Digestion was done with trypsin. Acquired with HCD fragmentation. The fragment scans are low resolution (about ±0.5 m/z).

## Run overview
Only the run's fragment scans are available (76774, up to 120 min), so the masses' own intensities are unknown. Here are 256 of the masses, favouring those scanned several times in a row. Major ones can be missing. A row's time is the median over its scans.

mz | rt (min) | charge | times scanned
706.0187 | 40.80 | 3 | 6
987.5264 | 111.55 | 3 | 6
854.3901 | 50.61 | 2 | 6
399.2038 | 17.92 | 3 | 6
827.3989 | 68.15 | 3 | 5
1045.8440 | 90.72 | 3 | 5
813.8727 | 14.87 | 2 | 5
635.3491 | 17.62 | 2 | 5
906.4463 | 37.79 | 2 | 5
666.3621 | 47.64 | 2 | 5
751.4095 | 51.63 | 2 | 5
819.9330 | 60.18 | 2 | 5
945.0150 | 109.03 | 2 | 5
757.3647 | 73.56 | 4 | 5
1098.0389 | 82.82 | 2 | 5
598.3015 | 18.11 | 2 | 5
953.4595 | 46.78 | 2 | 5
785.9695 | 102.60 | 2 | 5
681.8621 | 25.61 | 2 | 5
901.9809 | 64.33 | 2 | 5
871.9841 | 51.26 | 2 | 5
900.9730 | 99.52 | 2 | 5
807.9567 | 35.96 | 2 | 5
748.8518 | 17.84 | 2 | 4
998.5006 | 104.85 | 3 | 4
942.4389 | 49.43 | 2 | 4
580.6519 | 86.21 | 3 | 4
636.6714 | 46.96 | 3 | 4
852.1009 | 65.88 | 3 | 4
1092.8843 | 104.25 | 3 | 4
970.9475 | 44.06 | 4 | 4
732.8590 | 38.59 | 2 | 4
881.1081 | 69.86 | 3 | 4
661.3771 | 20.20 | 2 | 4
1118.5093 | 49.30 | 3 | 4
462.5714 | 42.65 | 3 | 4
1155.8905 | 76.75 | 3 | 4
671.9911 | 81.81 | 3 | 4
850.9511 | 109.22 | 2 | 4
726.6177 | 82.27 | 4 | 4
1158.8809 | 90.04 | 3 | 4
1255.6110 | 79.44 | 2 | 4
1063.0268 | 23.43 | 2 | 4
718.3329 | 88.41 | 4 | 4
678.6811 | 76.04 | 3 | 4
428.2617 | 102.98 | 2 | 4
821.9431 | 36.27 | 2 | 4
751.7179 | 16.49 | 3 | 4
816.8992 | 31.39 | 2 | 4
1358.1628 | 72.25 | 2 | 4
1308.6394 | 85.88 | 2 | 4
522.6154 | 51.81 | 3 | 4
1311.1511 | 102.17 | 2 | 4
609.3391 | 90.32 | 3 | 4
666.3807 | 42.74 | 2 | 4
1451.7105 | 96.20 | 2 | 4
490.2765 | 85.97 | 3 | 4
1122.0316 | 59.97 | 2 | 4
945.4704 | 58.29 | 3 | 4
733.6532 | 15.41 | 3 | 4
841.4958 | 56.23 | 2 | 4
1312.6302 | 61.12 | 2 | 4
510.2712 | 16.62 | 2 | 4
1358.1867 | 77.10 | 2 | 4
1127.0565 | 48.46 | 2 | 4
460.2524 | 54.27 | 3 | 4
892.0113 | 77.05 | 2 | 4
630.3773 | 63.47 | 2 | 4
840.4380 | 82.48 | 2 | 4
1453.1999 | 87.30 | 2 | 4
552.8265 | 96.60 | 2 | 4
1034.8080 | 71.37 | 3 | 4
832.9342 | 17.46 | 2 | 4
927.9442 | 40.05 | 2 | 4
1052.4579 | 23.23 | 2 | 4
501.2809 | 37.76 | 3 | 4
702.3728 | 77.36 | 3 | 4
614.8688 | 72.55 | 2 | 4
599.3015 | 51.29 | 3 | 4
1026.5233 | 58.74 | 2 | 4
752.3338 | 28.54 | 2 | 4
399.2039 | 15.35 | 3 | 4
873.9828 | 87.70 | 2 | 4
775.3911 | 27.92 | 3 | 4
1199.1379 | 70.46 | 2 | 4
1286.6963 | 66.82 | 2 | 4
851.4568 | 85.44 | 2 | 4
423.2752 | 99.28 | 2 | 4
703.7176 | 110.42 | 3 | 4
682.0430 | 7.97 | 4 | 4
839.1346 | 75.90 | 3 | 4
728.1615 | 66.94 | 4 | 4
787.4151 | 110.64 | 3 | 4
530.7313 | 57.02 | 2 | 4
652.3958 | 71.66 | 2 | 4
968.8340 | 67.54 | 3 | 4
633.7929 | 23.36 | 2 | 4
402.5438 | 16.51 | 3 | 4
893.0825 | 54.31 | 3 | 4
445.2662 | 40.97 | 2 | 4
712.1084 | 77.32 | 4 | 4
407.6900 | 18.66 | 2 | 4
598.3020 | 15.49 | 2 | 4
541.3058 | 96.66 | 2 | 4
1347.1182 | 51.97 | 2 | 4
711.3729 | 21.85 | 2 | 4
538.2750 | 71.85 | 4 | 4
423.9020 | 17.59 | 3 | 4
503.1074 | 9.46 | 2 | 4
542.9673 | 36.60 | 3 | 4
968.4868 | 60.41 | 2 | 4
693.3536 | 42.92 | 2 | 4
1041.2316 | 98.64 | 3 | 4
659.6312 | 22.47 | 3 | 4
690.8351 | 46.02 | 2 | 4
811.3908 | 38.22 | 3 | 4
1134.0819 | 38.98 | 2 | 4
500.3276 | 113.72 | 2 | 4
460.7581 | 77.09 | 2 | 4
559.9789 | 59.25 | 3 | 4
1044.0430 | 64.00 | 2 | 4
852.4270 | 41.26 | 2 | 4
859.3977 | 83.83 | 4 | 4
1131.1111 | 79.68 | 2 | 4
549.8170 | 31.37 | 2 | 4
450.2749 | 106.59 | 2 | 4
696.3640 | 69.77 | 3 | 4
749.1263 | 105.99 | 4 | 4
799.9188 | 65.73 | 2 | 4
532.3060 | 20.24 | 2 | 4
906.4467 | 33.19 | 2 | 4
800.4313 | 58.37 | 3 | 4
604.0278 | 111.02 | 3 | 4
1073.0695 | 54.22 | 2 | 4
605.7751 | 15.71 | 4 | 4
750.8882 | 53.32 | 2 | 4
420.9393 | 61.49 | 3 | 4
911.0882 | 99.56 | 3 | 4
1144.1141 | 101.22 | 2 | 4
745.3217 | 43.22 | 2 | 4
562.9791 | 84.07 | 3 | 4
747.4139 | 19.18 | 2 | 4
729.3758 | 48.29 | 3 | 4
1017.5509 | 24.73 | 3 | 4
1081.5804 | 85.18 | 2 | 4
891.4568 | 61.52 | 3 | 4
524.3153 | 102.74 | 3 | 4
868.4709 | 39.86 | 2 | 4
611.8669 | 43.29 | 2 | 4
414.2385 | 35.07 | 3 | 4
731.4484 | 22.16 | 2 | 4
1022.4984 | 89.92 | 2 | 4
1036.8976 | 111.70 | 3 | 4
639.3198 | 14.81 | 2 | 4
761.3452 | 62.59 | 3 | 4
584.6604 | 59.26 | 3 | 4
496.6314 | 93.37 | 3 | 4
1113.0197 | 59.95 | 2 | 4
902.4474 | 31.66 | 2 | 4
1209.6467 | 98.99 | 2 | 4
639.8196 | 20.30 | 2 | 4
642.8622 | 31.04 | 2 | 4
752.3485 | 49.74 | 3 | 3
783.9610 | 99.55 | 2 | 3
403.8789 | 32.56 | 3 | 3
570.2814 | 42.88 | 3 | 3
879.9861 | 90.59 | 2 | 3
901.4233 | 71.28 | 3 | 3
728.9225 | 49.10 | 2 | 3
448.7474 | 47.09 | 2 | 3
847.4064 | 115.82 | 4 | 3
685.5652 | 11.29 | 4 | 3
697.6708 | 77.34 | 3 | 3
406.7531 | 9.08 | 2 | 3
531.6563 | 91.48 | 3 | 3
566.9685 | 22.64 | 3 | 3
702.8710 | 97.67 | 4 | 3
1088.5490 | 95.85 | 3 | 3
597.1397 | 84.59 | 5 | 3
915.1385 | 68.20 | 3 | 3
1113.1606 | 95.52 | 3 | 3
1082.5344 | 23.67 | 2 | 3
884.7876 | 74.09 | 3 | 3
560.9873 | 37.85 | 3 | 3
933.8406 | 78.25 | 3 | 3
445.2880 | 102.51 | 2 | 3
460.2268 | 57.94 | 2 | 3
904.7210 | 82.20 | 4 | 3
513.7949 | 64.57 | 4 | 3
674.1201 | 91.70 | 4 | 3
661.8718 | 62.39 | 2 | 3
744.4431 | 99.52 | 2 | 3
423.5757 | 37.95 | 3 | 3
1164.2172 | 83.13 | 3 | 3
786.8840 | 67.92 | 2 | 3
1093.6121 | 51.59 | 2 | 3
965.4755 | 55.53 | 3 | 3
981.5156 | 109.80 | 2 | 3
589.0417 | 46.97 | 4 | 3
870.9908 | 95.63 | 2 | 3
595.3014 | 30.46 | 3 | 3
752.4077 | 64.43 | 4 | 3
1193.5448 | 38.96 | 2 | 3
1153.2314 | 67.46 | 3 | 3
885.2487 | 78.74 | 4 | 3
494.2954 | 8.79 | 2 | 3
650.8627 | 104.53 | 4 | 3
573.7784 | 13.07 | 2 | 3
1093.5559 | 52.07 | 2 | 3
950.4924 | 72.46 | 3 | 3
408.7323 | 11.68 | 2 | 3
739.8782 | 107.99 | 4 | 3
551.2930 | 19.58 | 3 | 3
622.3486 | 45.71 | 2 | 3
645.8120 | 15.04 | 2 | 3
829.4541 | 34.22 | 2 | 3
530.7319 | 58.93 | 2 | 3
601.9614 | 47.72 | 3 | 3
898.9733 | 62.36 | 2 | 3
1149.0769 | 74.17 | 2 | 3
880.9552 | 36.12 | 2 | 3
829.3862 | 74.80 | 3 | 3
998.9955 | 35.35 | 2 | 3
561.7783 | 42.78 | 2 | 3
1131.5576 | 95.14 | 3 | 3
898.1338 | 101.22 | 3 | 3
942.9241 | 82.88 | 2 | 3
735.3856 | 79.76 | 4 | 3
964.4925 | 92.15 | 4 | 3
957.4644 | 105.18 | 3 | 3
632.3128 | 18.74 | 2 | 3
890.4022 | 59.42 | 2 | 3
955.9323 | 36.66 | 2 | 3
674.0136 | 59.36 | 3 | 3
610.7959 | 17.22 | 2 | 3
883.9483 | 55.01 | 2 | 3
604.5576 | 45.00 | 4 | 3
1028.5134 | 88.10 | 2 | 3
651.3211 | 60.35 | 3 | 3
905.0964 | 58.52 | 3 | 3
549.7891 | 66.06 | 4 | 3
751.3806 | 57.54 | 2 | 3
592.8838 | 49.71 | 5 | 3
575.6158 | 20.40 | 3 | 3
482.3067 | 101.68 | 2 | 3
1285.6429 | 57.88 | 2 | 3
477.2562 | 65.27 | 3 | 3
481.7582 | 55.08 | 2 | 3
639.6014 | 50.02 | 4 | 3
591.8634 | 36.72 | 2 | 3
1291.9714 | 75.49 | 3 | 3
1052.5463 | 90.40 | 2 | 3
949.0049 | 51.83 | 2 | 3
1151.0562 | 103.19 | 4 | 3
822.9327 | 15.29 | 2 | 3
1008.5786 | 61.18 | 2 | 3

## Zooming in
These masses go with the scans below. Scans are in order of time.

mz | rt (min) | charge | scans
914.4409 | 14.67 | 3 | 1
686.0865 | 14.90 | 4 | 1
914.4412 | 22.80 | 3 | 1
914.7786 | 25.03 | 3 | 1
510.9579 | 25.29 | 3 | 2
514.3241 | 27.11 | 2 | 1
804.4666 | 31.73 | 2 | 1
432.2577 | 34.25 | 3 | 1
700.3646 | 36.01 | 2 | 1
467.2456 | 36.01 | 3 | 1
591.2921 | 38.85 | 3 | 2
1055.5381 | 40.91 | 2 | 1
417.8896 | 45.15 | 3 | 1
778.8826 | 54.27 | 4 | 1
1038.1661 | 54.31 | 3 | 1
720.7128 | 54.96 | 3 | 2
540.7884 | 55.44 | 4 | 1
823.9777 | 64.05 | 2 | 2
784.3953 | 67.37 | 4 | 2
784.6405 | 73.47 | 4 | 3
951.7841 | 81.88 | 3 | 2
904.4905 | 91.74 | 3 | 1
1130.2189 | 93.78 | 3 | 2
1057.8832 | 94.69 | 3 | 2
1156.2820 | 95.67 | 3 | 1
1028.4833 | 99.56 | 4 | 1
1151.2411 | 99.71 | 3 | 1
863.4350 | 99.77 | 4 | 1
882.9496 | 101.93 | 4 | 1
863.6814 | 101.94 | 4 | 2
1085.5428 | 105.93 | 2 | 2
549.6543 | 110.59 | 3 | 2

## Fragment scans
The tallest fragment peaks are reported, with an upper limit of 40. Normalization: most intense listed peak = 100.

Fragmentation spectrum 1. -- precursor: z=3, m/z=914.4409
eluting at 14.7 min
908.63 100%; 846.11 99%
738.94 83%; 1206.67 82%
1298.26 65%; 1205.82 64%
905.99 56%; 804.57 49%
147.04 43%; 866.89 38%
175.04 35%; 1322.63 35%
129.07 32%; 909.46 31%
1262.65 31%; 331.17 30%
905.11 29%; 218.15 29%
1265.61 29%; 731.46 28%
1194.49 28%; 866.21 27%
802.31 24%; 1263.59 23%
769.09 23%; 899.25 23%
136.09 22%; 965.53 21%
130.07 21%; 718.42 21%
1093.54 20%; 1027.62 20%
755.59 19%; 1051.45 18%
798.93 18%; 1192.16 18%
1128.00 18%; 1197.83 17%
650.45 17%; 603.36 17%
Putative peptide: RK[Acetyl]AEEHISSSHGDVDYAQASAELAK [35%]
Peak labels: p-H2O+++ 908.63; b15++ 846.11; b13++ 738.94; b24++ 1298.26; b22++ 1205.82; b22+++ 804.57; y1+ 147.04; a1+ or y1-H2O+ 129.07; b23++ 1262.65; y3+ 331.17; y2+ 218.15; y12+ 1265.61; Y immonium 136.09; a8+ 965.53; y10+ 1051.45; y19+++ 650.45

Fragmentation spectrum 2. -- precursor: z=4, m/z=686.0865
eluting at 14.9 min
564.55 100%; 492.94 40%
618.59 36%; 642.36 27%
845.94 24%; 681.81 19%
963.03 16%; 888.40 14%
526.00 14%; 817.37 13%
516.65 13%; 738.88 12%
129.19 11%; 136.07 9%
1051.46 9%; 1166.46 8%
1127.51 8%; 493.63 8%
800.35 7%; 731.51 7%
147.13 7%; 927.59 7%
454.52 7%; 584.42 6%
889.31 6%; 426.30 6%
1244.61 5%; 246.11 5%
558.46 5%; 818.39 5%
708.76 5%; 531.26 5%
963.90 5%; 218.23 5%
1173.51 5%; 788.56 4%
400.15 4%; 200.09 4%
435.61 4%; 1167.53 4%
Putative peptide: RK[Acetyl]AEEHISSSHGDVDYAQASAELAK [60%]; [Acetyl]-RKAEEHISSSHGDVDYAQASAELAK [15%]
Peak labels (top candidate): b15+++ 564.55; b13+++ 492.94; b16+++ 618.59; b17+++ 642.36; b15++ 845.94; b17++ 963.03; y9+ 888.40; y8+ 817.37; b13++ 738.88; a1+ or y1-H2O+ 129.19; Y immonium 136.07; y10+ 1051.46; y11+ 1166.46; y8-NH3+ 800.35; y1+ 147.13; b16++ 927.59; y8+ 13C 818.39; y5+ 531.26; y2+ 218.23; b14++ 788.56; b10+ 1167.53

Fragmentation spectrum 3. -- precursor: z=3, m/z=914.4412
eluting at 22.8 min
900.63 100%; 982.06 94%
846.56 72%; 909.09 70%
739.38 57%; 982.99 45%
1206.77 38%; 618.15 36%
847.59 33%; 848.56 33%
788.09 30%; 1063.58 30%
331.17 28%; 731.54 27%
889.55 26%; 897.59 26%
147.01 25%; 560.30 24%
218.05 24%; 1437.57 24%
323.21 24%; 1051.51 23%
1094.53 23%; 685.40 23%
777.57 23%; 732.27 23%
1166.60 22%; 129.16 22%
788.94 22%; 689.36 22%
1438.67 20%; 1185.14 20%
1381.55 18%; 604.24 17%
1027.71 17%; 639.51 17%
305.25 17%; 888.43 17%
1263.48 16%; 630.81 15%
Putative peptide: RK[Acetyl]AEEHISSSHGDVDYAQASAELAK [35%]
Peak labels: y6+ 618.15; y15++ 788.09; y3+ 331.17; y1+ 147.01; y2+ 218.05; y14+ 1437.57; y10+ 1051.51; y11+ 1166.60; a1+ or y1-H2O+ 129.16; y7+ 689.36; y14+ 13C 1438.67; y9+ 888.43

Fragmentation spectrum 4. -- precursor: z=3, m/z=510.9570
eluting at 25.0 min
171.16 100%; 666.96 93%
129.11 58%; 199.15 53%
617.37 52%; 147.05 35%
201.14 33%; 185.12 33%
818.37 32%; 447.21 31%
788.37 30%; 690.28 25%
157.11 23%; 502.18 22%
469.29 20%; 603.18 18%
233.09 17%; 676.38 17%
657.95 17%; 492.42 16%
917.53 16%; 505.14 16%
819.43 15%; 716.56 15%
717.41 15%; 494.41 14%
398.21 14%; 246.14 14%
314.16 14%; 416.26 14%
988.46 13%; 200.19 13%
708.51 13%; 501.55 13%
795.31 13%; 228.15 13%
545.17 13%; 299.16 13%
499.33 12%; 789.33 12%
Putative peptide: VVVGSTAVKSPEMVK [99%]
Peak labels: a2+ 171.16; y13++ 666.96; y1-H2O+ 129.11; b2+ 199.15; y12++ 617.37; y1+ 147.05; y7+ 818.37; y6+ 690.28; y5+ 603.18; y13-H2O++ 657.95; y8+ 917.53; p-H2O+++ 505.14; y7+ 13C 819.43; y14++ 716.56; y2+ 246.14; y9+ 988.46; y2-H2O+ 228.15; y10++ 545.17

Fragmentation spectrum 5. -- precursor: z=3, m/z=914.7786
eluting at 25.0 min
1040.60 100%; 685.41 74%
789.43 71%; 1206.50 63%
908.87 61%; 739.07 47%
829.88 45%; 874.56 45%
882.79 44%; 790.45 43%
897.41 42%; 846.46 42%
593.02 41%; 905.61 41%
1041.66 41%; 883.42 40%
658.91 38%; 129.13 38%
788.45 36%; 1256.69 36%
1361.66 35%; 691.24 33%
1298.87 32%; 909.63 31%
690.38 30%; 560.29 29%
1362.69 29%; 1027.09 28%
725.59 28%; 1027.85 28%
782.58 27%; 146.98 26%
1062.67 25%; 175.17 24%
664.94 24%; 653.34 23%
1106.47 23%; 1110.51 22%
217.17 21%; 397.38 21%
Putative peptide: RK[Carbamyl]AEEHISSSHGDVDYAQASAELAK [75%]
Peak labels: b18+++ 685.41; b22++ 1206.50; p-H2O+++ 908.87; y21+++ or b13++ 739.07; b15++ 846.46; a1+ or y1-H2O+ 129.13; y13++ 691.24; b24++ 1298.87; y1+ 146.98; b11++ 653.34; b20++ 1106.47

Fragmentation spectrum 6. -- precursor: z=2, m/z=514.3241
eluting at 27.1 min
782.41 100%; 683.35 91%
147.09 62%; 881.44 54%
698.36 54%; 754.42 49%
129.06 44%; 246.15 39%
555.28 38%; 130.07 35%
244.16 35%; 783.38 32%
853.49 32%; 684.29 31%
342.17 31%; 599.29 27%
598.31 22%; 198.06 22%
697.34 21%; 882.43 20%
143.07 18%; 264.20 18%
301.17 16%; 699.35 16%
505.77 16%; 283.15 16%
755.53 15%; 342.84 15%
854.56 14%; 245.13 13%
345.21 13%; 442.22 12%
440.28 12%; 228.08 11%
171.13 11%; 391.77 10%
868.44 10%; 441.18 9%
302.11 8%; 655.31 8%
Putative peptide: RVWIQVVK [95%]
Peak labels: b6+ 782.41; b5+ 683.35; y1+ 147.09; b7+ 881.44; a1+ or y1-H2O+ 129.06; y2+ 246.15; b4+ 555.28; b6+ 13C 783.38; b5+ 13C 684.29; b5++ 342.17; b7+ 13C 882.43; y3+ 345.21; b3+ 442.22; a2+ or y2-H2O+ 228.08; b6++ 391.77; a5+ 655.31

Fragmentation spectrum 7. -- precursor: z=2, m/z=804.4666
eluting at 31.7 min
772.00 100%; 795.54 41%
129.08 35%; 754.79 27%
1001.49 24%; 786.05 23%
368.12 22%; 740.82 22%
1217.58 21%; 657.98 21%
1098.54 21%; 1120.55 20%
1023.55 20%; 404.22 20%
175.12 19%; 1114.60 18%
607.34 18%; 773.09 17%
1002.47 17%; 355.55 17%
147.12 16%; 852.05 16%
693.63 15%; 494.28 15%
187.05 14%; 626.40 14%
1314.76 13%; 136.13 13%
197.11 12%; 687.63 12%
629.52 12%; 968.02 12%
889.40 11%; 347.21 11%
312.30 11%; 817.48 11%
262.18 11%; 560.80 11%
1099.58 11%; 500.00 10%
Putative peptide: VSVAHLLAARQDLSK [99%]
Peak labels: p-H2O++ 795.54; y1-H2O+ 129.08; y9+ 1001.49; y10+ 1114.60; b6+ 607.34; y9+ 13C 1002.47; y1+ 147.12; b5+ 494.28; b2+ 187.05; y11++ 626.40; y3+ 347.21; y7+ 817.48

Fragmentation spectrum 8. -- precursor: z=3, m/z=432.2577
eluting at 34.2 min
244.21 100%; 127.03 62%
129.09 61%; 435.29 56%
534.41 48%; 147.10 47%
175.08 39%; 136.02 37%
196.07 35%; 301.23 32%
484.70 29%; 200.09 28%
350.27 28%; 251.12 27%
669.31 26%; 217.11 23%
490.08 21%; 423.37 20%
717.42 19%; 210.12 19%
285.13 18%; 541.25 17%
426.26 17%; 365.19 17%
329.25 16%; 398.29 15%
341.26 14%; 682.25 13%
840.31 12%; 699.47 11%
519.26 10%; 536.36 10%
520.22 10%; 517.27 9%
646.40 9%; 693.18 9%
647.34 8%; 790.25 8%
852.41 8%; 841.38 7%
Putative peptide: QVVVGLPDVRGR [99%]
Peak labels: y4++ 244.21; y8++ 435.29; y10++ 534.41; y1+ 175.08; y9++ 484.70; a2+ 200.09; y6++ 350.27; b2-H2O+ 210.12; y6-H2O++ 341.26; y6+ 699.47; b8-H2O+ 790.25; y8-NH3+ 852.41

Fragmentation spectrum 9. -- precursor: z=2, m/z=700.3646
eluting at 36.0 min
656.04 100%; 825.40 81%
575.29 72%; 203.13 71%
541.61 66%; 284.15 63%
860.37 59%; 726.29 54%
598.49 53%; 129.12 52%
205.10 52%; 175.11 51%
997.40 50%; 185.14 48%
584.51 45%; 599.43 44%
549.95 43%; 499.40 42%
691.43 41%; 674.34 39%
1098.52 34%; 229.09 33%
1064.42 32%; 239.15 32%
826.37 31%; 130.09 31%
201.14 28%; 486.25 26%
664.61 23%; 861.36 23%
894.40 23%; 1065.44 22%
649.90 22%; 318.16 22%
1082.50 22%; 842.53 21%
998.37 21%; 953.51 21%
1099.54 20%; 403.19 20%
Putative peptide: TTVTHWVKELDA [99%]
Peak labels: b11++ 656.04; b7+ 825.40; y5+ 575.29; b2+ 203.13; b3-H2O+ 284.15; y7+ 860.37; b6+ 726.29; b10++ 598.49; y2+ 205.10; a2+ 175.11; y8+ 997.40; b2-H2O+ 185.14; y9++ 549.95; y8++ 499.40; p-H2O++ 691.43; y6+ 674.34; y9+ 1098.52; b7+ 13C 826.37; y7+ 13C 861.36; y11++ 649.90; y3+ 318.16; b9+ 1082.50; y8+ 13C 998.37; b8+ 953.51; y9+ 13C 1099.54; b4+ 403.19

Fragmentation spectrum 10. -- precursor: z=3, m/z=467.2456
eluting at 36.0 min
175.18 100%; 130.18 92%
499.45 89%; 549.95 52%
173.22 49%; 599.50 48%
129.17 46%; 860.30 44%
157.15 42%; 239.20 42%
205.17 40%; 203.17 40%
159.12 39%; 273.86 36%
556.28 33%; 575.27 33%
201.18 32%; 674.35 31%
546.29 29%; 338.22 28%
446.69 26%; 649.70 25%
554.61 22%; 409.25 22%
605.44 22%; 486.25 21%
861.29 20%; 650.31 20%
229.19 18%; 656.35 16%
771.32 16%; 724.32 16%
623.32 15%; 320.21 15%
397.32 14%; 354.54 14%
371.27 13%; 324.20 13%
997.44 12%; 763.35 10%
The same neutral mass as scan 9, in a different charge state and at about the same time. Shared peaks include scan 9's y2+, y5+, y6+, y7+, y8+, y8++, y9++ and y11++.
Putative peptide: TTVTHWVKELDA [99%]
Peak labels: a2+ 175.18; y8++ 499.45; y9++ 549.95; y10++ 599.50; y7+ 860.30; y2+ 205.17; b2+ 203.17; W immonium 159.12; y5+ 575.27; y6+ 674.35; y11++ 649.70; y7+ 13C 861.29; y8+ 997.44

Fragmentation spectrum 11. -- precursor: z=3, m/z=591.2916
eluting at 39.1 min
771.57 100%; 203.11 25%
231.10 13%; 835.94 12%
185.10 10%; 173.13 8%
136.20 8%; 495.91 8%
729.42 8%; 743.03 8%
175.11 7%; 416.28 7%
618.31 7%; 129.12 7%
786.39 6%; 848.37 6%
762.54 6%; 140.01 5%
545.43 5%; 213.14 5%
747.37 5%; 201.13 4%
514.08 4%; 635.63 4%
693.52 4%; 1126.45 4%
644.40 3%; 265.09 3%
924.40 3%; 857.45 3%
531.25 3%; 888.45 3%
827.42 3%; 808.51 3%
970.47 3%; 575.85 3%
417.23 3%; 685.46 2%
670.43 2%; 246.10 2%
Putative peptide: TEGGFRLYTESDLQR [99%]
Peak labels: y13++ 771.57; a2+ 203.11; b2+ 231.10; y14++ 835.94; b4++ 173.13; Y immonium 136.20; y6-H2O+ 729.42; y12++ 743.03; y1+ 175.11; y3+ 416.28; y5+ 618.31; y7+ 848.37; b2-H2O+ 213.14; y6+ 747.37; b8+ 924.40; y4+ 531.25; y3+ 13C 417.23

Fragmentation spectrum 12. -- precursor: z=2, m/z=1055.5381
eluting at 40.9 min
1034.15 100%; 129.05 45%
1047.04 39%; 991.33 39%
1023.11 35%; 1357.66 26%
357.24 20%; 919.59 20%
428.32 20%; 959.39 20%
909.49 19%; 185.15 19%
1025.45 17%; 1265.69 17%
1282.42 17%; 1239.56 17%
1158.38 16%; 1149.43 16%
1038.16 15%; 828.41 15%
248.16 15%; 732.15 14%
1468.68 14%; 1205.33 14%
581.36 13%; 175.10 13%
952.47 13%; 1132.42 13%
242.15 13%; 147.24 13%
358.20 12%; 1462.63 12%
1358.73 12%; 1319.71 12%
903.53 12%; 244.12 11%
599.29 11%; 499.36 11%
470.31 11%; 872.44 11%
Putative peptide: LKDLETQSQDGTFDK[Carbamyl]LTK [85%]
Peak labels: y1-H2O+ 129.05; b3+ 357.24; b9-H2O+ 1025.45; y11+ 1282.42; b10+ 1158.38; b7+ 828.41; y2+ 248.16; b5-H2O+ 581.36; y8+ 952.47; b2+ 242.15; y1+ 147.24; b5+ 599.29; b4+ 470.31

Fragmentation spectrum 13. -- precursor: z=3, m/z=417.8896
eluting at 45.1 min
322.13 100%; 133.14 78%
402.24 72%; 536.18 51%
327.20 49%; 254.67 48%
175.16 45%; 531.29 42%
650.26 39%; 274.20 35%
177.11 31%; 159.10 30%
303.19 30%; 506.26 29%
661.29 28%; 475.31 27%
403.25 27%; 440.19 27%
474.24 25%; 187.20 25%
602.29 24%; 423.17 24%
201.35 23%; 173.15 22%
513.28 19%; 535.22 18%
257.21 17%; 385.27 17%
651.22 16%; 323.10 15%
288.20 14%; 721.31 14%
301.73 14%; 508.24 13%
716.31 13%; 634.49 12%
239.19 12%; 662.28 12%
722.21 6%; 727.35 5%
Putative peptide: WSVTQNLTFR [99%]
Peak labels: y2+ 322.13; y4+ 536.18; y1+ 175.16; y5+ 650.26; b2+ 274.20; W immonium 159.10; y7++ 440.19; b4+ 474.24; b5+ 602.29; y3+ 423.17; y5+ 13C 651.22; b5++ 301.73; b6+ 716.31

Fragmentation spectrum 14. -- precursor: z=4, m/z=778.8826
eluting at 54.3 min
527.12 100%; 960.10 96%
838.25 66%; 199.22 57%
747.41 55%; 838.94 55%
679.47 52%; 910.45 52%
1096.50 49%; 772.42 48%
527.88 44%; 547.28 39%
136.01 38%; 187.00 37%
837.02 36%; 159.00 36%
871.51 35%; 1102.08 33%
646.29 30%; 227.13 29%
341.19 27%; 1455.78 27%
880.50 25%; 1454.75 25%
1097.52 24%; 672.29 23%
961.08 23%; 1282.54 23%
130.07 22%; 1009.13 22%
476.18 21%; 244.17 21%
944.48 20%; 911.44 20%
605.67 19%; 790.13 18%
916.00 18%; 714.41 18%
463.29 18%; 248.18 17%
Putative peptide: TRAAGEKPENGVFWESAGEGEYTVADITK [90%]
Peak labels: y7+ 747.41; b13++ 679.47; y8+ 910.45; y10+ 1096.50; b14++ 772.42; y5+ 547.28; Y immonium 136.01; b15++ 837.02; W immonium 159.00; b16-H2O++ 871.51; b21++ 1102.08; y6+ 646.29; b16++ 880.50; y10+ 13C 1097.52; y12+ 1282.54; y1-NH3+ or b2++ 130.07; b19++ 1009.13; y4+ 476.18; b18++ 944.48; y8+ 13C 911.44; b17++ 916.00; b7+ 714.41; y2+ 248.18

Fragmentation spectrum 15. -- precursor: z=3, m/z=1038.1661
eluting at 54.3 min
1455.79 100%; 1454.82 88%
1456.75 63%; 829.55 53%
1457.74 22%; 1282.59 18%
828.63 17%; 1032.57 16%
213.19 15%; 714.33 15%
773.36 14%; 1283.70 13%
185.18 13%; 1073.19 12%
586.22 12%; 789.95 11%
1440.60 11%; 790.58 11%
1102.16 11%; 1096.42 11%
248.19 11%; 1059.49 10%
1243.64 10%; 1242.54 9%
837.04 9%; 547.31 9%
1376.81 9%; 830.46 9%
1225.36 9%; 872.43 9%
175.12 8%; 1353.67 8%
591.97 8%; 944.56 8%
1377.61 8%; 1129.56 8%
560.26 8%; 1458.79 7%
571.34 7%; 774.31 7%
Same neutral mass as scan 14, in a different charge state and at about the same time. The peaks in common include scan 14's b7+, b15++, b18++, b21++, y2+, y5+, y10+ and y12+.
Putative peptide: TRAAGEKPENGVFWESAGEGEYTVADITK [90%]
Peak labels: y12+ 1282.59; b7+ 714.33; b6+ 586.22; y14+ 1440.60; b21++ 1102.16; y10+ 1096.42; y2+ 248.19; b15++ 837.04; y5+ 547.31; b26++ 1376.81; y13+ 1353.67; b18++ 944.56

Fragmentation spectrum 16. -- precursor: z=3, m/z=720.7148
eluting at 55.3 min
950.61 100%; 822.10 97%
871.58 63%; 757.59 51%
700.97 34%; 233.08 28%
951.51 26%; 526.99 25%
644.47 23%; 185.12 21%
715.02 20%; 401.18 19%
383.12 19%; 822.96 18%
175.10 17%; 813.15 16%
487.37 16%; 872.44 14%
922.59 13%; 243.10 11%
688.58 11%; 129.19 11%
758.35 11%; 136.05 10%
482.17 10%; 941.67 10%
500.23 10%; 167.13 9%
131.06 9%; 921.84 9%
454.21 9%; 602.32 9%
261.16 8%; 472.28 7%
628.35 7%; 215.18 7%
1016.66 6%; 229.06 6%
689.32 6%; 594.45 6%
Putative peptide: EMGTVELLTREGEIDIAKR [99%]
Peak labels: y17++ 950.61; y14++ 822.10; y15++ 871.58; y13++ 757.59; y12++ 700.97; a2+ 233.08; y11++ 644.47; b4-H2O+ 401.18; y1+ 175.10; y14-H2O++ 813.15; y4+ 487.37; b2-H2O+ 243.10; y17-H2O++ 941.67; b5-H2O+ 500.23; b2++ 131.06; y16++ 921.84; y5+ 602.32; b2+ 261.16

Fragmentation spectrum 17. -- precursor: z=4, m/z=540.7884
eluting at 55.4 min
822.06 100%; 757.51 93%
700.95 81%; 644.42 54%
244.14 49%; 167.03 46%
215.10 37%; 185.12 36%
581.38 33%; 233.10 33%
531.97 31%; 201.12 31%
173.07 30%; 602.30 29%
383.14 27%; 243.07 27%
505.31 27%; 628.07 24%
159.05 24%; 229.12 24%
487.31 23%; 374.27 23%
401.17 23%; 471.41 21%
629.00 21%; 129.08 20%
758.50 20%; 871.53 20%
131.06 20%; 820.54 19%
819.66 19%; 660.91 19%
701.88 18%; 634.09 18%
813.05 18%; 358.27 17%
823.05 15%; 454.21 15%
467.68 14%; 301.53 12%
The same neutral mass as scan 16, at another charge and at about the same time. Recurring here: scan 16's y4+, y5+, y11++, y12++, y13++, y14++ and y15++.
Putative peptide: EMGTVELLTREGEIDIAKR [99%]
Peak labels: y14++ 822.06; y13++ 757.51; y12++ 700.95; y11++ 644.42; y4++ 244.14; y15+++ 581.38; a2+ 233.10; y5+ 602.30; b2-H2O+ 243.07; y4+ 487.31; y3+ 374.27; b4-H2O+ 401.17; y15++ 871.53; y17+++ 634.09; y14-H2O++ 813.05; y6++ 358.27; y12+++ 467.68

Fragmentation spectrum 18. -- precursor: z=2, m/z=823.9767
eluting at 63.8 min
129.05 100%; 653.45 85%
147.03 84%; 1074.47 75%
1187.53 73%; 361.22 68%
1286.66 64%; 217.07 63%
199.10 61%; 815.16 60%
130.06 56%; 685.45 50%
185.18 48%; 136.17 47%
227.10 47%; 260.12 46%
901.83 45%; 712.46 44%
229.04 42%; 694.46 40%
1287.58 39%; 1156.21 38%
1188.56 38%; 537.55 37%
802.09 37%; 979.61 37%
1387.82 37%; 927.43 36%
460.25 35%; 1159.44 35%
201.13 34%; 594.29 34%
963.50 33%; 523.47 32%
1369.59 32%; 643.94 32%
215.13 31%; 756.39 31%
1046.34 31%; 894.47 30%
Putative peptide: LIDGRESVGFLVTIK [99%]
Peak labels: y1-H2O+ 129.05; y12++ 653.45; y1+ 147.03; b10+ 1074.47; b11+ 1187.53; y3+ 361.22; b12+ 1286.66; a2+ 199.10; p-H2O++ 815.16; b2+ 227.10; y2+ 260.12; b13++ 694.46; b12+ 13C 1287.58; b11+ 13C 1188.56; b13+ 1387.82; b9+ 927.43; y4+ 460.25; b11++ 594.29; y9+ 963.50; b12++ 643.94

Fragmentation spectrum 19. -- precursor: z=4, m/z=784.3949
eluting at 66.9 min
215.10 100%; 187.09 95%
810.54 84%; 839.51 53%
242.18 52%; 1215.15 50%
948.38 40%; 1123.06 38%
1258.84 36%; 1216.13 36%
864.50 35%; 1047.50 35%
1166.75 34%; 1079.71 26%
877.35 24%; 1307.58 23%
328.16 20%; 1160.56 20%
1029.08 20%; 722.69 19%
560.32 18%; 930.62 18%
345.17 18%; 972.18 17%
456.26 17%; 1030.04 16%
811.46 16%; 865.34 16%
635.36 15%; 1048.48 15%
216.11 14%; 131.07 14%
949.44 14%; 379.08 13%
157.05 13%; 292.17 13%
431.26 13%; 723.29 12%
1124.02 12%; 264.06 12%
Putative peptide: TLLQYSPSSTNSQPWHFIVASTEEGKAR [99%]
Peak labels: b2+ 215.10; a2+ 187.09; y22+++ 810.54; y23+++ 839.51; y22++ 1215.15; y9+ 948.38; y20++ 1123.06; y23++ 1258.84; y15++ 864.50; y10+ 1047.50; y21++ 1166.75; y19++ 1079.71; y8+ 877.35; y12+ 1307.58; b3+ 328.16; y11+ 1160.56; y18++ 1029.08; y5+ 560.32; y6++ 345.17; y17++ 972.18; b4+ 456.26; y10+ 13C 1048.48; y9+ 13C 949.44; y1-H2O+ 157.05; y4+ 431.26; y13++ 723.29

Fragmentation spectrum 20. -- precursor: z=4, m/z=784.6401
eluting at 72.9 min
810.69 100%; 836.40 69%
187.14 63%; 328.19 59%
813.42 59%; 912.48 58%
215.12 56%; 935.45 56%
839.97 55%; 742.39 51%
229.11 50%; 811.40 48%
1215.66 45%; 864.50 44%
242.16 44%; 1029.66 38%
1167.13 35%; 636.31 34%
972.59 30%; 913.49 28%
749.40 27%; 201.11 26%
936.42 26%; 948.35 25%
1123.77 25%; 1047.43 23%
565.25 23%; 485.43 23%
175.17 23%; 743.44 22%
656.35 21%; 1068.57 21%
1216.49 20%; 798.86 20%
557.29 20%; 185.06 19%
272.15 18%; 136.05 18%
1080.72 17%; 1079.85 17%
Compared with scan 19, the neutral mass is about 0.98 Da heavier. The peaks in common include that scan's y9+, y10+, y15++, y17++, y19++, y21++, y22+++ and y23+++.
Putative peptide: TLLQYSPSSTNSQ[Deamidated]PWHFIVASTEEGKAR [60%]; TLLQYSPSSTN[Deamidated]SQPWHFIVASTEEGKAR [35%]
Peak labels (top candidate): y22+++ 810.69; a2+ 187.14; b3+ 328.19; b2+ 215.12; y23+++ 839.97; y22++ 1215.66; y15++ 864.50; y18++ 1029.66; y21++ 1167.13; y17++ 972.59; y20+++ 749.40; y9+ 948.35; y20++ 1123.77; y10+ 1047.43; y1+ 175.17; Y immonium 136.05; y19++ 1079.85

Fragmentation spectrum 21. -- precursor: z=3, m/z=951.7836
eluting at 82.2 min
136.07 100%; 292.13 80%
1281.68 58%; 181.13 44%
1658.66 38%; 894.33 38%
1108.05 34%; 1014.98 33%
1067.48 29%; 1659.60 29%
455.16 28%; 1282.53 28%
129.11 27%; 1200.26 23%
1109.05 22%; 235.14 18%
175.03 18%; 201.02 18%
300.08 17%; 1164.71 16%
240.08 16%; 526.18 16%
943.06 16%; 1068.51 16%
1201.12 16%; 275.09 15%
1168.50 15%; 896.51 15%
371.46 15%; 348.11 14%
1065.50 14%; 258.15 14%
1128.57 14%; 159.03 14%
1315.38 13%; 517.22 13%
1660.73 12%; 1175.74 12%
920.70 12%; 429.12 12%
Putative peptide: YQYALSVLEKPMDFTGNDTYNLDR [99%]
Peak labels: Y immonium 136.07; b2+ 292.13; y22++ 1281.68; y14+ 1658.66; y15++ or b15++ 894.33; y19++ 1108.05; y17++ 1014.98; b9+ or y9+ 1067.48; y14+ 13C 1659.60; b3+ 455.16; y21++ 1200.26; y1+ 175.03; y20++ 1164.71; b4+ 526.18; b2-NH3+ 275.09; y10+ 1168.50; y7+ 896.51; y4+ 517.22

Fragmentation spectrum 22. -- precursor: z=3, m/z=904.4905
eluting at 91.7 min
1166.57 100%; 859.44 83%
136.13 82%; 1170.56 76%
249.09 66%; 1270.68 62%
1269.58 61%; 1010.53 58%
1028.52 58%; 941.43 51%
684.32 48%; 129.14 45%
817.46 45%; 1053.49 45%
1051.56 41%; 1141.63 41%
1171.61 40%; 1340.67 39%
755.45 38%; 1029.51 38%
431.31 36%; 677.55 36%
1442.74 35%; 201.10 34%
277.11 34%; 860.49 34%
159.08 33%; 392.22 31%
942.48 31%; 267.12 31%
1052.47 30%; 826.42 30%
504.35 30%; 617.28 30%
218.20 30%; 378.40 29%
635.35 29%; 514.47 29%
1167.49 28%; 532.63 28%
Putative peptide: unidentified

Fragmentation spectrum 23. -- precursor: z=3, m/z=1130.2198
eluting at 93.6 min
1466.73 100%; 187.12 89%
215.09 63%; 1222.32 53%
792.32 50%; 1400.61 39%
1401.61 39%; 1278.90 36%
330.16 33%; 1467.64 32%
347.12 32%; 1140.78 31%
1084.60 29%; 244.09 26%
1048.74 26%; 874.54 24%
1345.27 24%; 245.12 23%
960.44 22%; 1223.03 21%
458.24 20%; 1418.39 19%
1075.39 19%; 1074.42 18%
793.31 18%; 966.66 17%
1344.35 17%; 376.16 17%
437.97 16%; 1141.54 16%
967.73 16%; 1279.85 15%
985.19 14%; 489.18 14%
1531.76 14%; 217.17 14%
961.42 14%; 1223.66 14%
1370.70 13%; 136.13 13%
Putative peptide: TLDQPFMLYLAYNAPHLPNDNPAPEQYQK [99%]
Peak labels: a2+ 187.12; b2+ 215.09; y21++ 1222.32; y6+ 792.32; y12+ 1400.61; y12+ 13C 1401.61; y22++ 1278.90; b3+ 330.16; y20++ 1140.78; y18++ 1048.74; y15++ 874.54; y8+ 960.44; b4+ 458.24; y9+ 1074.42; y6+ 13C 793.31; y23++ 1344.35; y8+ 13C 961.42; Y immonium 136.13

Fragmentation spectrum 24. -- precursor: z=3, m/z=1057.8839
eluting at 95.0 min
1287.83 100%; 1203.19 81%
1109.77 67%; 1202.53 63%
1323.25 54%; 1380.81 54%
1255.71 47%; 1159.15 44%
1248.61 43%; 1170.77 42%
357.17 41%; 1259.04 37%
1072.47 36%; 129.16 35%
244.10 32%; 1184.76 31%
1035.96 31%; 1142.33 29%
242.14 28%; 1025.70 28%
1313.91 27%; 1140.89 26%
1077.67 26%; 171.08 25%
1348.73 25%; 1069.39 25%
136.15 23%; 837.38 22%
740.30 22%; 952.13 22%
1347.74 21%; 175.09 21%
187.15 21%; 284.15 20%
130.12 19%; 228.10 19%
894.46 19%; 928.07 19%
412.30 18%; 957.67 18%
Putative peptide: VALQDAGLSVSDIDDVILVGGQTRMPM[Oxidation]VQK [65%]; VALQDAGLSVSDIDDVILVGGQTRM[Oxidation]PMVQK [30%]
Peak labels (top candidate): y24++ 1287.83; y20++ 1109.77; y22++ 1202.53; y25++ 1323.25; y26++ 1380.81; y21++ 1159.15; y11+ 1248.61; y23++ 1259.04; y1-H2O+ 129.16; b2+ 171.08; b9-H2O+ or y15++ 837.38; y20+++ or a8+ 740.30; y17++ 952.13; y12+ 1347.74; b3+ 284.15; y16++ 894.46; b4+ 412.30; y27-H2O+++ 957.67

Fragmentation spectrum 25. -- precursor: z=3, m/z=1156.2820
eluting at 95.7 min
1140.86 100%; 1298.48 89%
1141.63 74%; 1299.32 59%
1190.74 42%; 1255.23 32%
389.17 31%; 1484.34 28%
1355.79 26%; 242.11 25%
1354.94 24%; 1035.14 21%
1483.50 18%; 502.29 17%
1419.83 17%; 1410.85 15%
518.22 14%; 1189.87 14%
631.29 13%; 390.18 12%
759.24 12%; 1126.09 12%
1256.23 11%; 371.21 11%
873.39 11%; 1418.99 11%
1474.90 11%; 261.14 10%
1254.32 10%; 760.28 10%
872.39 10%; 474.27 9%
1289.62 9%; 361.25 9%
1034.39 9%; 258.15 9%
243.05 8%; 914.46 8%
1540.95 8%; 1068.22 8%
Putative peptide: GAIFIEQISEVPDGAILIFSAHGVSQAVRNEAK [90%]
Peak labels: y22++ 1140.86; y25++ 1298.48; b4+ 389.17; b3+ 242.11; y26++ 1354.94; y28++ 1483.50; b5+ 502.29; y23++ 1189.87; b6+ 631.29; b7+ 759.24; b4-H2O+ 371.21; y27++ 1418.99; b8+ 872.39; a5+ 474.27; y25-NH3++ or y25-H2O++ 1289.62; a4+ 361.25; y20++ 1034.39; y17++ 914.46

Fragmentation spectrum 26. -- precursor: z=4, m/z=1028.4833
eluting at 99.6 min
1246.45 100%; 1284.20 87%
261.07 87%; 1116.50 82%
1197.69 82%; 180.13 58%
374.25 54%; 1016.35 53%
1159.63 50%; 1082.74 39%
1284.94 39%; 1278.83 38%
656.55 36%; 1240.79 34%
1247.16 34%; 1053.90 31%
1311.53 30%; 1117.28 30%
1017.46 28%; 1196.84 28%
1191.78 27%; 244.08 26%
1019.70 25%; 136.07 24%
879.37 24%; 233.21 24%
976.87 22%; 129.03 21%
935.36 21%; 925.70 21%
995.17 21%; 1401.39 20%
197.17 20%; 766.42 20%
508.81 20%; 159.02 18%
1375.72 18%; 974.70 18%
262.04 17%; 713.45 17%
Putative peptide: IM[Oxidation]LFNETSDDFEFNADRYLFAENPVVHLDTATSGSK with an M+1 precursor [80%]
Peak labels: y33+++ 1246.45; y34+++ 1284.20; b2+ 261.07; y30+++ 1116.50; b3+ 374.25; y10+ 1016.35; y31+++ 1159.63; y29+++ 1082.74; b21++ 1278.83; y13++ 656.55; y28+++ 1053.90; y13+ 1311.53; y10+ 13C 1017.46; Y immonium 136.07; y9+ 879.37; a2+ 233.21; y26+++ 976.87; y1-H2O+ 129.03; b8-NH3+ 935.36; y8+ 766.42; y10++ 508.81; y14++ 713.45

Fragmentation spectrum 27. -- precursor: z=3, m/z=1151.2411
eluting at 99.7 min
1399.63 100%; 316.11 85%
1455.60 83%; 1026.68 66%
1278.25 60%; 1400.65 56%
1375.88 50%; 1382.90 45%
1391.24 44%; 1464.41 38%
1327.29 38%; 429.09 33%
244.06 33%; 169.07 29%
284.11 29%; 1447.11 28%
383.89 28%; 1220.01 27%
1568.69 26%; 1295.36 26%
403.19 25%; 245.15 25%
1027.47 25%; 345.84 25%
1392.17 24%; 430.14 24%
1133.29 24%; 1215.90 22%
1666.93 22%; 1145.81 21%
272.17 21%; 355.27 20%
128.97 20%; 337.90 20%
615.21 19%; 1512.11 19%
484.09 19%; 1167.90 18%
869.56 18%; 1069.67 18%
Putative peptide: WELLQQVDTSTRTHNLEPYFESFINNLR with an M+1 precursor [55%]; WELLQ[Deamidated]QVDTSTRTHNLEPYFESFINNLR [15%]; WELLQQVDTSTRTHN[Deamidated]LEPYFESFINNLR [5%]
Peak labels (top candidate): y11+ 1399.63; b2+ 316.11; y24++ 1455.60; b17++ 1026.68; y11+ 13C 1400.65; y23++ 1391.24; y22++ 1327.29; b3+ 429.09; y20++ 1220.01; y26++ 1568.69; y25++ 1512.11; y14-H2O++ or a7+ 869.56

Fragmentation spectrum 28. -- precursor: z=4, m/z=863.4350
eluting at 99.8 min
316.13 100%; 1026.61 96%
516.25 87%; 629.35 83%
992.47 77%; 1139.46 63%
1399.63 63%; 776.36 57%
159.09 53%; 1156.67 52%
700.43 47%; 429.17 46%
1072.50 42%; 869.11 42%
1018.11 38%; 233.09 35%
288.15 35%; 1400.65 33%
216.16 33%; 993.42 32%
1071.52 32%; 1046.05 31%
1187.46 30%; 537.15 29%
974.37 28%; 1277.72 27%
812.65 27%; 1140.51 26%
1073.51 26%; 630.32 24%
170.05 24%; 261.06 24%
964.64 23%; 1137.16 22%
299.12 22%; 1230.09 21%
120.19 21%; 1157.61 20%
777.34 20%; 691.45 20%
Putative peptide: WELLQQVDTSTRTHNLEPYFESFINNLR [90%]
Peak labels: b2+ 316.13; b17++ 1026.61; y4+ 516.25; y5+ 629.35; y8+ 992.47; y9+ 1139.46; y11+ 1399.63; y6+ 776.36; W immonium 159.09; b19++ 1156.67; y11++ 700.43; b3+ 429.17; y2+ 288.15; y11+ 13C 1400.65; y8+ 13C 993.42; y26+++ 1046.05; y8-H2O+ 974.37; y21++ 1277.72; y9+ 13C 1140.51; y5+ 13C 630.32; y24-H2O+++ 964.64; b20++ 1230.09; F immonium 120.19; y6+ 13C 777.34

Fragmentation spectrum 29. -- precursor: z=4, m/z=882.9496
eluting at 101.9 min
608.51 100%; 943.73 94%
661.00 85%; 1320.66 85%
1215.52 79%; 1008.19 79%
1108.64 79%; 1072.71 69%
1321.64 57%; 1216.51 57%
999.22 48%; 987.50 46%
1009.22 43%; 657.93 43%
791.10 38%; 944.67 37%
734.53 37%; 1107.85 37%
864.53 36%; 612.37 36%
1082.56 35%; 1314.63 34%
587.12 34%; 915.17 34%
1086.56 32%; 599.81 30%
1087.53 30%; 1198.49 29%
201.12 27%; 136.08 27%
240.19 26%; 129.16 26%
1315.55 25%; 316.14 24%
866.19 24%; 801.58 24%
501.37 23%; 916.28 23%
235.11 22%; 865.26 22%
Putative peptide: K[Carbamyl]LFDRYYGEVAEEGTFLFPHVADTLGALQAK [85%]
Peak labels: b9++ 608.51; y18++ 943.73; y13++ 661.00; y13+ 1320.66; b9+ 1215.52; y19++ 1008.19; y20++ 1072.71; y13+ 13C 1321.64; b9+ 13C 1216.51; y10+ 987.50; b10++ 657.93; y15++ 791.10; y14++ 734.53; y21++ 1107.85; y16++ 864.53; y12++ 612.37; b10+ 1314.63; y6+ 587.12; y17++ 915.17; y11+ 1086.56; b9-NH3+ 1198.49; y2-NH3+ 201.12; Y immonium 136.08; y1-H2O+ 129.16; b10+ 13C 1315.55; y8+ 801.58

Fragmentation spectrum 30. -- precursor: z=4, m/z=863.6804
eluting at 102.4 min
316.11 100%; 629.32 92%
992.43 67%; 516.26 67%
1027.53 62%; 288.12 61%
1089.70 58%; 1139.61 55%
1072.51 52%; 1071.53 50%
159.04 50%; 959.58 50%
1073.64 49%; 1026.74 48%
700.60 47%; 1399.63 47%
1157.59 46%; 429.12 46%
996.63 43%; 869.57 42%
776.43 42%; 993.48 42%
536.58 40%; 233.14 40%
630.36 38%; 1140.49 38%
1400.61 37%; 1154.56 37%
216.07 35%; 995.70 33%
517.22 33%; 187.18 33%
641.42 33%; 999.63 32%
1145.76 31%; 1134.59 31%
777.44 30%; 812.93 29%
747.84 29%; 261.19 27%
Relative to scan 28, this peptide measures about 0.98 Da heavier. Recurring here: that scan's b2+, b3+ and b17++.
Putative peptide: WELLQQVDTSTRTHNLEPYFESFINN[Deamidated]LR [50%]; WELLQQVDTSTRTHN[Deamidated]LEPYFESFINNLR [10%]; WELLQQVDTSTRTHNLEPYFESFINNLR with an M+1 precursor [5%]; WELLQQVDTSTRTHNLEPYFESFIN[Deamidated]NLR [5%]
Peak labels (top candidate): b2+ 316.11; y2+ or a2+ 288.12; W immonium 159.04; b17++ 1026.74; b3+ 429.12; y8+ 993.48; y5+ 630.36; y4+ 517.22; y6+ 777.44; y13-H2O++ 812.93

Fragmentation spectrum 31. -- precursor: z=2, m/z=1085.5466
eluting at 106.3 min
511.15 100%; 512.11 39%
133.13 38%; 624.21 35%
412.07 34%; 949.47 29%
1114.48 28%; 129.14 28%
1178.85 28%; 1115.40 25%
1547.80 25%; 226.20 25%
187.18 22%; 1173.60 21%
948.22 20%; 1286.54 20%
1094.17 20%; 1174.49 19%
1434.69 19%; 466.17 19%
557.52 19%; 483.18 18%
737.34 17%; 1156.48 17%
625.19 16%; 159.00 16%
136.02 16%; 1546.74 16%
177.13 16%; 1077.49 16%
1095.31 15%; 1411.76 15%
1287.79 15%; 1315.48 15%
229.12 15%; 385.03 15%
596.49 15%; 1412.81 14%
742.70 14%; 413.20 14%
Putative peptide: [Gln->pyro-Glu]-QEGNVILFIDELHTM[Oxidation]VGAGK [90%]
Peak labels: b5+ 511.15; b5+ 13C 512.11; b6+ 624.21; b4+ 412.07; y11+ 1173.60; y12+ 1286.54; y11+ 13C 1174.49; a5+ 483.18; b7+ 737.34; y11-NH3+ 1156.48; b6+ 13C 625.19; y14+ 1546.74; p-NH3++ 1077.49

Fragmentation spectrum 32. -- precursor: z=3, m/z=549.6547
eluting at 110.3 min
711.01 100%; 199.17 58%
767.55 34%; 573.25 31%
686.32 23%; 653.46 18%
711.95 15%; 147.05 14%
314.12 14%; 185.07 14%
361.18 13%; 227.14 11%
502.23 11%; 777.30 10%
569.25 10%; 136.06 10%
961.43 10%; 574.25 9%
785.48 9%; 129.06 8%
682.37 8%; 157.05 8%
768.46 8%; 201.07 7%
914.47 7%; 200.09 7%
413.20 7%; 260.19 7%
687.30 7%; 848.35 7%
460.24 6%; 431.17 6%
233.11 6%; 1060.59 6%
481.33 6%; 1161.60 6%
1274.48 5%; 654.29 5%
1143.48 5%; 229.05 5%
The same neutral mass as scan 18, in a different charge state, but 47 min later. Recurring here: scan 18's b2+, y1+, y2+, y3+, y4+ and y12++.
Putative peptide: LIDGRESVGFLVTIK [99%]
Peak labels: y13++ 711.01; a2+ 199.17; y14++ 767.55; y5+ 573.25; y12++ 653.46; y1+ 147.05; a3+ 314.12; y3+ 361.18; b2+ 227.14; y7+ 777.30; y5+ 13C 574.25; y1-H2O+ 129.06; y2+ 260.19; y4+ 460.24

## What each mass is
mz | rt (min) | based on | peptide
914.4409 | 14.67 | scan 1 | RK[Acetyl]AEEHISSSHGDVDYAQASAELAK (only a guess)
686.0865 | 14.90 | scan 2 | RK[Acetyl]AEEHISSSHGDVDYAQASAELAK (uncertain)
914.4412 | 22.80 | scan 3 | RK[Acetyl]AEEHISSSHGDVDYAQASAELAK (only a guess)
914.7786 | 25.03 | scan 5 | RK[Carbamyl]AEEHISSSHGDVDYAQASAELAK (uncertain)
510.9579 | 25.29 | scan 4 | VVVGSTAVKSPEMVK
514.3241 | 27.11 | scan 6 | RVWIQVVK
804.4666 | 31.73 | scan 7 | VSVAHLLAARQDLSK
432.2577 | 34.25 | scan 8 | QVVVGLPDVRGR
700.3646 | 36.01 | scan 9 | TTVTHWVKELDA
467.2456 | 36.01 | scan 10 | TTVTHWVKELDA
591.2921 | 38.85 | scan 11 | TEGGFRLYTESDLQR
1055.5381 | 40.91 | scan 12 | LKDLETQSQDGTFDK[Carbamyl]LTK
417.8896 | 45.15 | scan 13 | WSVTQNLTFR
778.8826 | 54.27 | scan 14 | TRAAGEKPENGVFWESAGEGEYTVADITK
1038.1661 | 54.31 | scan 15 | TRAAGEKPENGVFWESAGEGEYTVADITK
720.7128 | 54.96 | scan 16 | EMGTVELLTREGEIDIAKR
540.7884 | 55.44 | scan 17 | EMGTVELLTREGEIDIAKR
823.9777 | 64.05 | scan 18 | LIDGRESVGFLVTIK
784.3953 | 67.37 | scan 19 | TLLQYSPSSTNSQPWHFIVASTEEGKAR
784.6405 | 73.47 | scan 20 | TLLQYSPSSTNSQ[Deamidated]PWHFIVASTEEGKAR (site uncertain)
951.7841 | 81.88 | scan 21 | YQYALSVLEKPMDFTGNDTYNLDR
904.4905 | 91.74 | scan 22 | not assigned
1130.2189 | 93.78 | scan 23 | TLDQPFMLYLAYNAPHLPNDNPAPEQYQK
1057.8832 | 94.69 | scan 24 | VALQDAGLSVSDIDDVILVGGQTRMPM[Oxidation]VQK (site uncertain)
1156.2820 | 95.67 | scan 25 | GAIFIEQISEVPDGAILIFSAHGVSQAVRNEAK
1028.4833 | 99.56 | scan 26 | IM[Oxidation]LFNETSDDFEFNADRYLFAENPVVHLDTATSGSK with an M+1 precursor (uncertain)
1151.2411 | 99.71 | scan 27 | WELLQQVDTSTRTHNLEPYFESFINNLR with an M+1 precursor (uncertain)
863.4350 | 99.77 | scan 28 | WELLQQVDTSTRTHNLEPYFESFINNLR
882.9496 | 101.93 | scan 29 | K[Carbamyl]LFDRYYGEVAEEGTFLFPHVADTLGALQAK
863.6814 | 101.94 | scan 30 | WELLQQVDTSTRTHNLEPYFESFINN[Deamidated]LR (uncertain)
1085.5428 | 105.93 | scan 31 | [Gln->pyro-Glu]-QEGNVILFIDELHTM[Oxidation]VGAGK
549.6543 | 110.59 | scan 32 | LIDGRESVGFLVTIK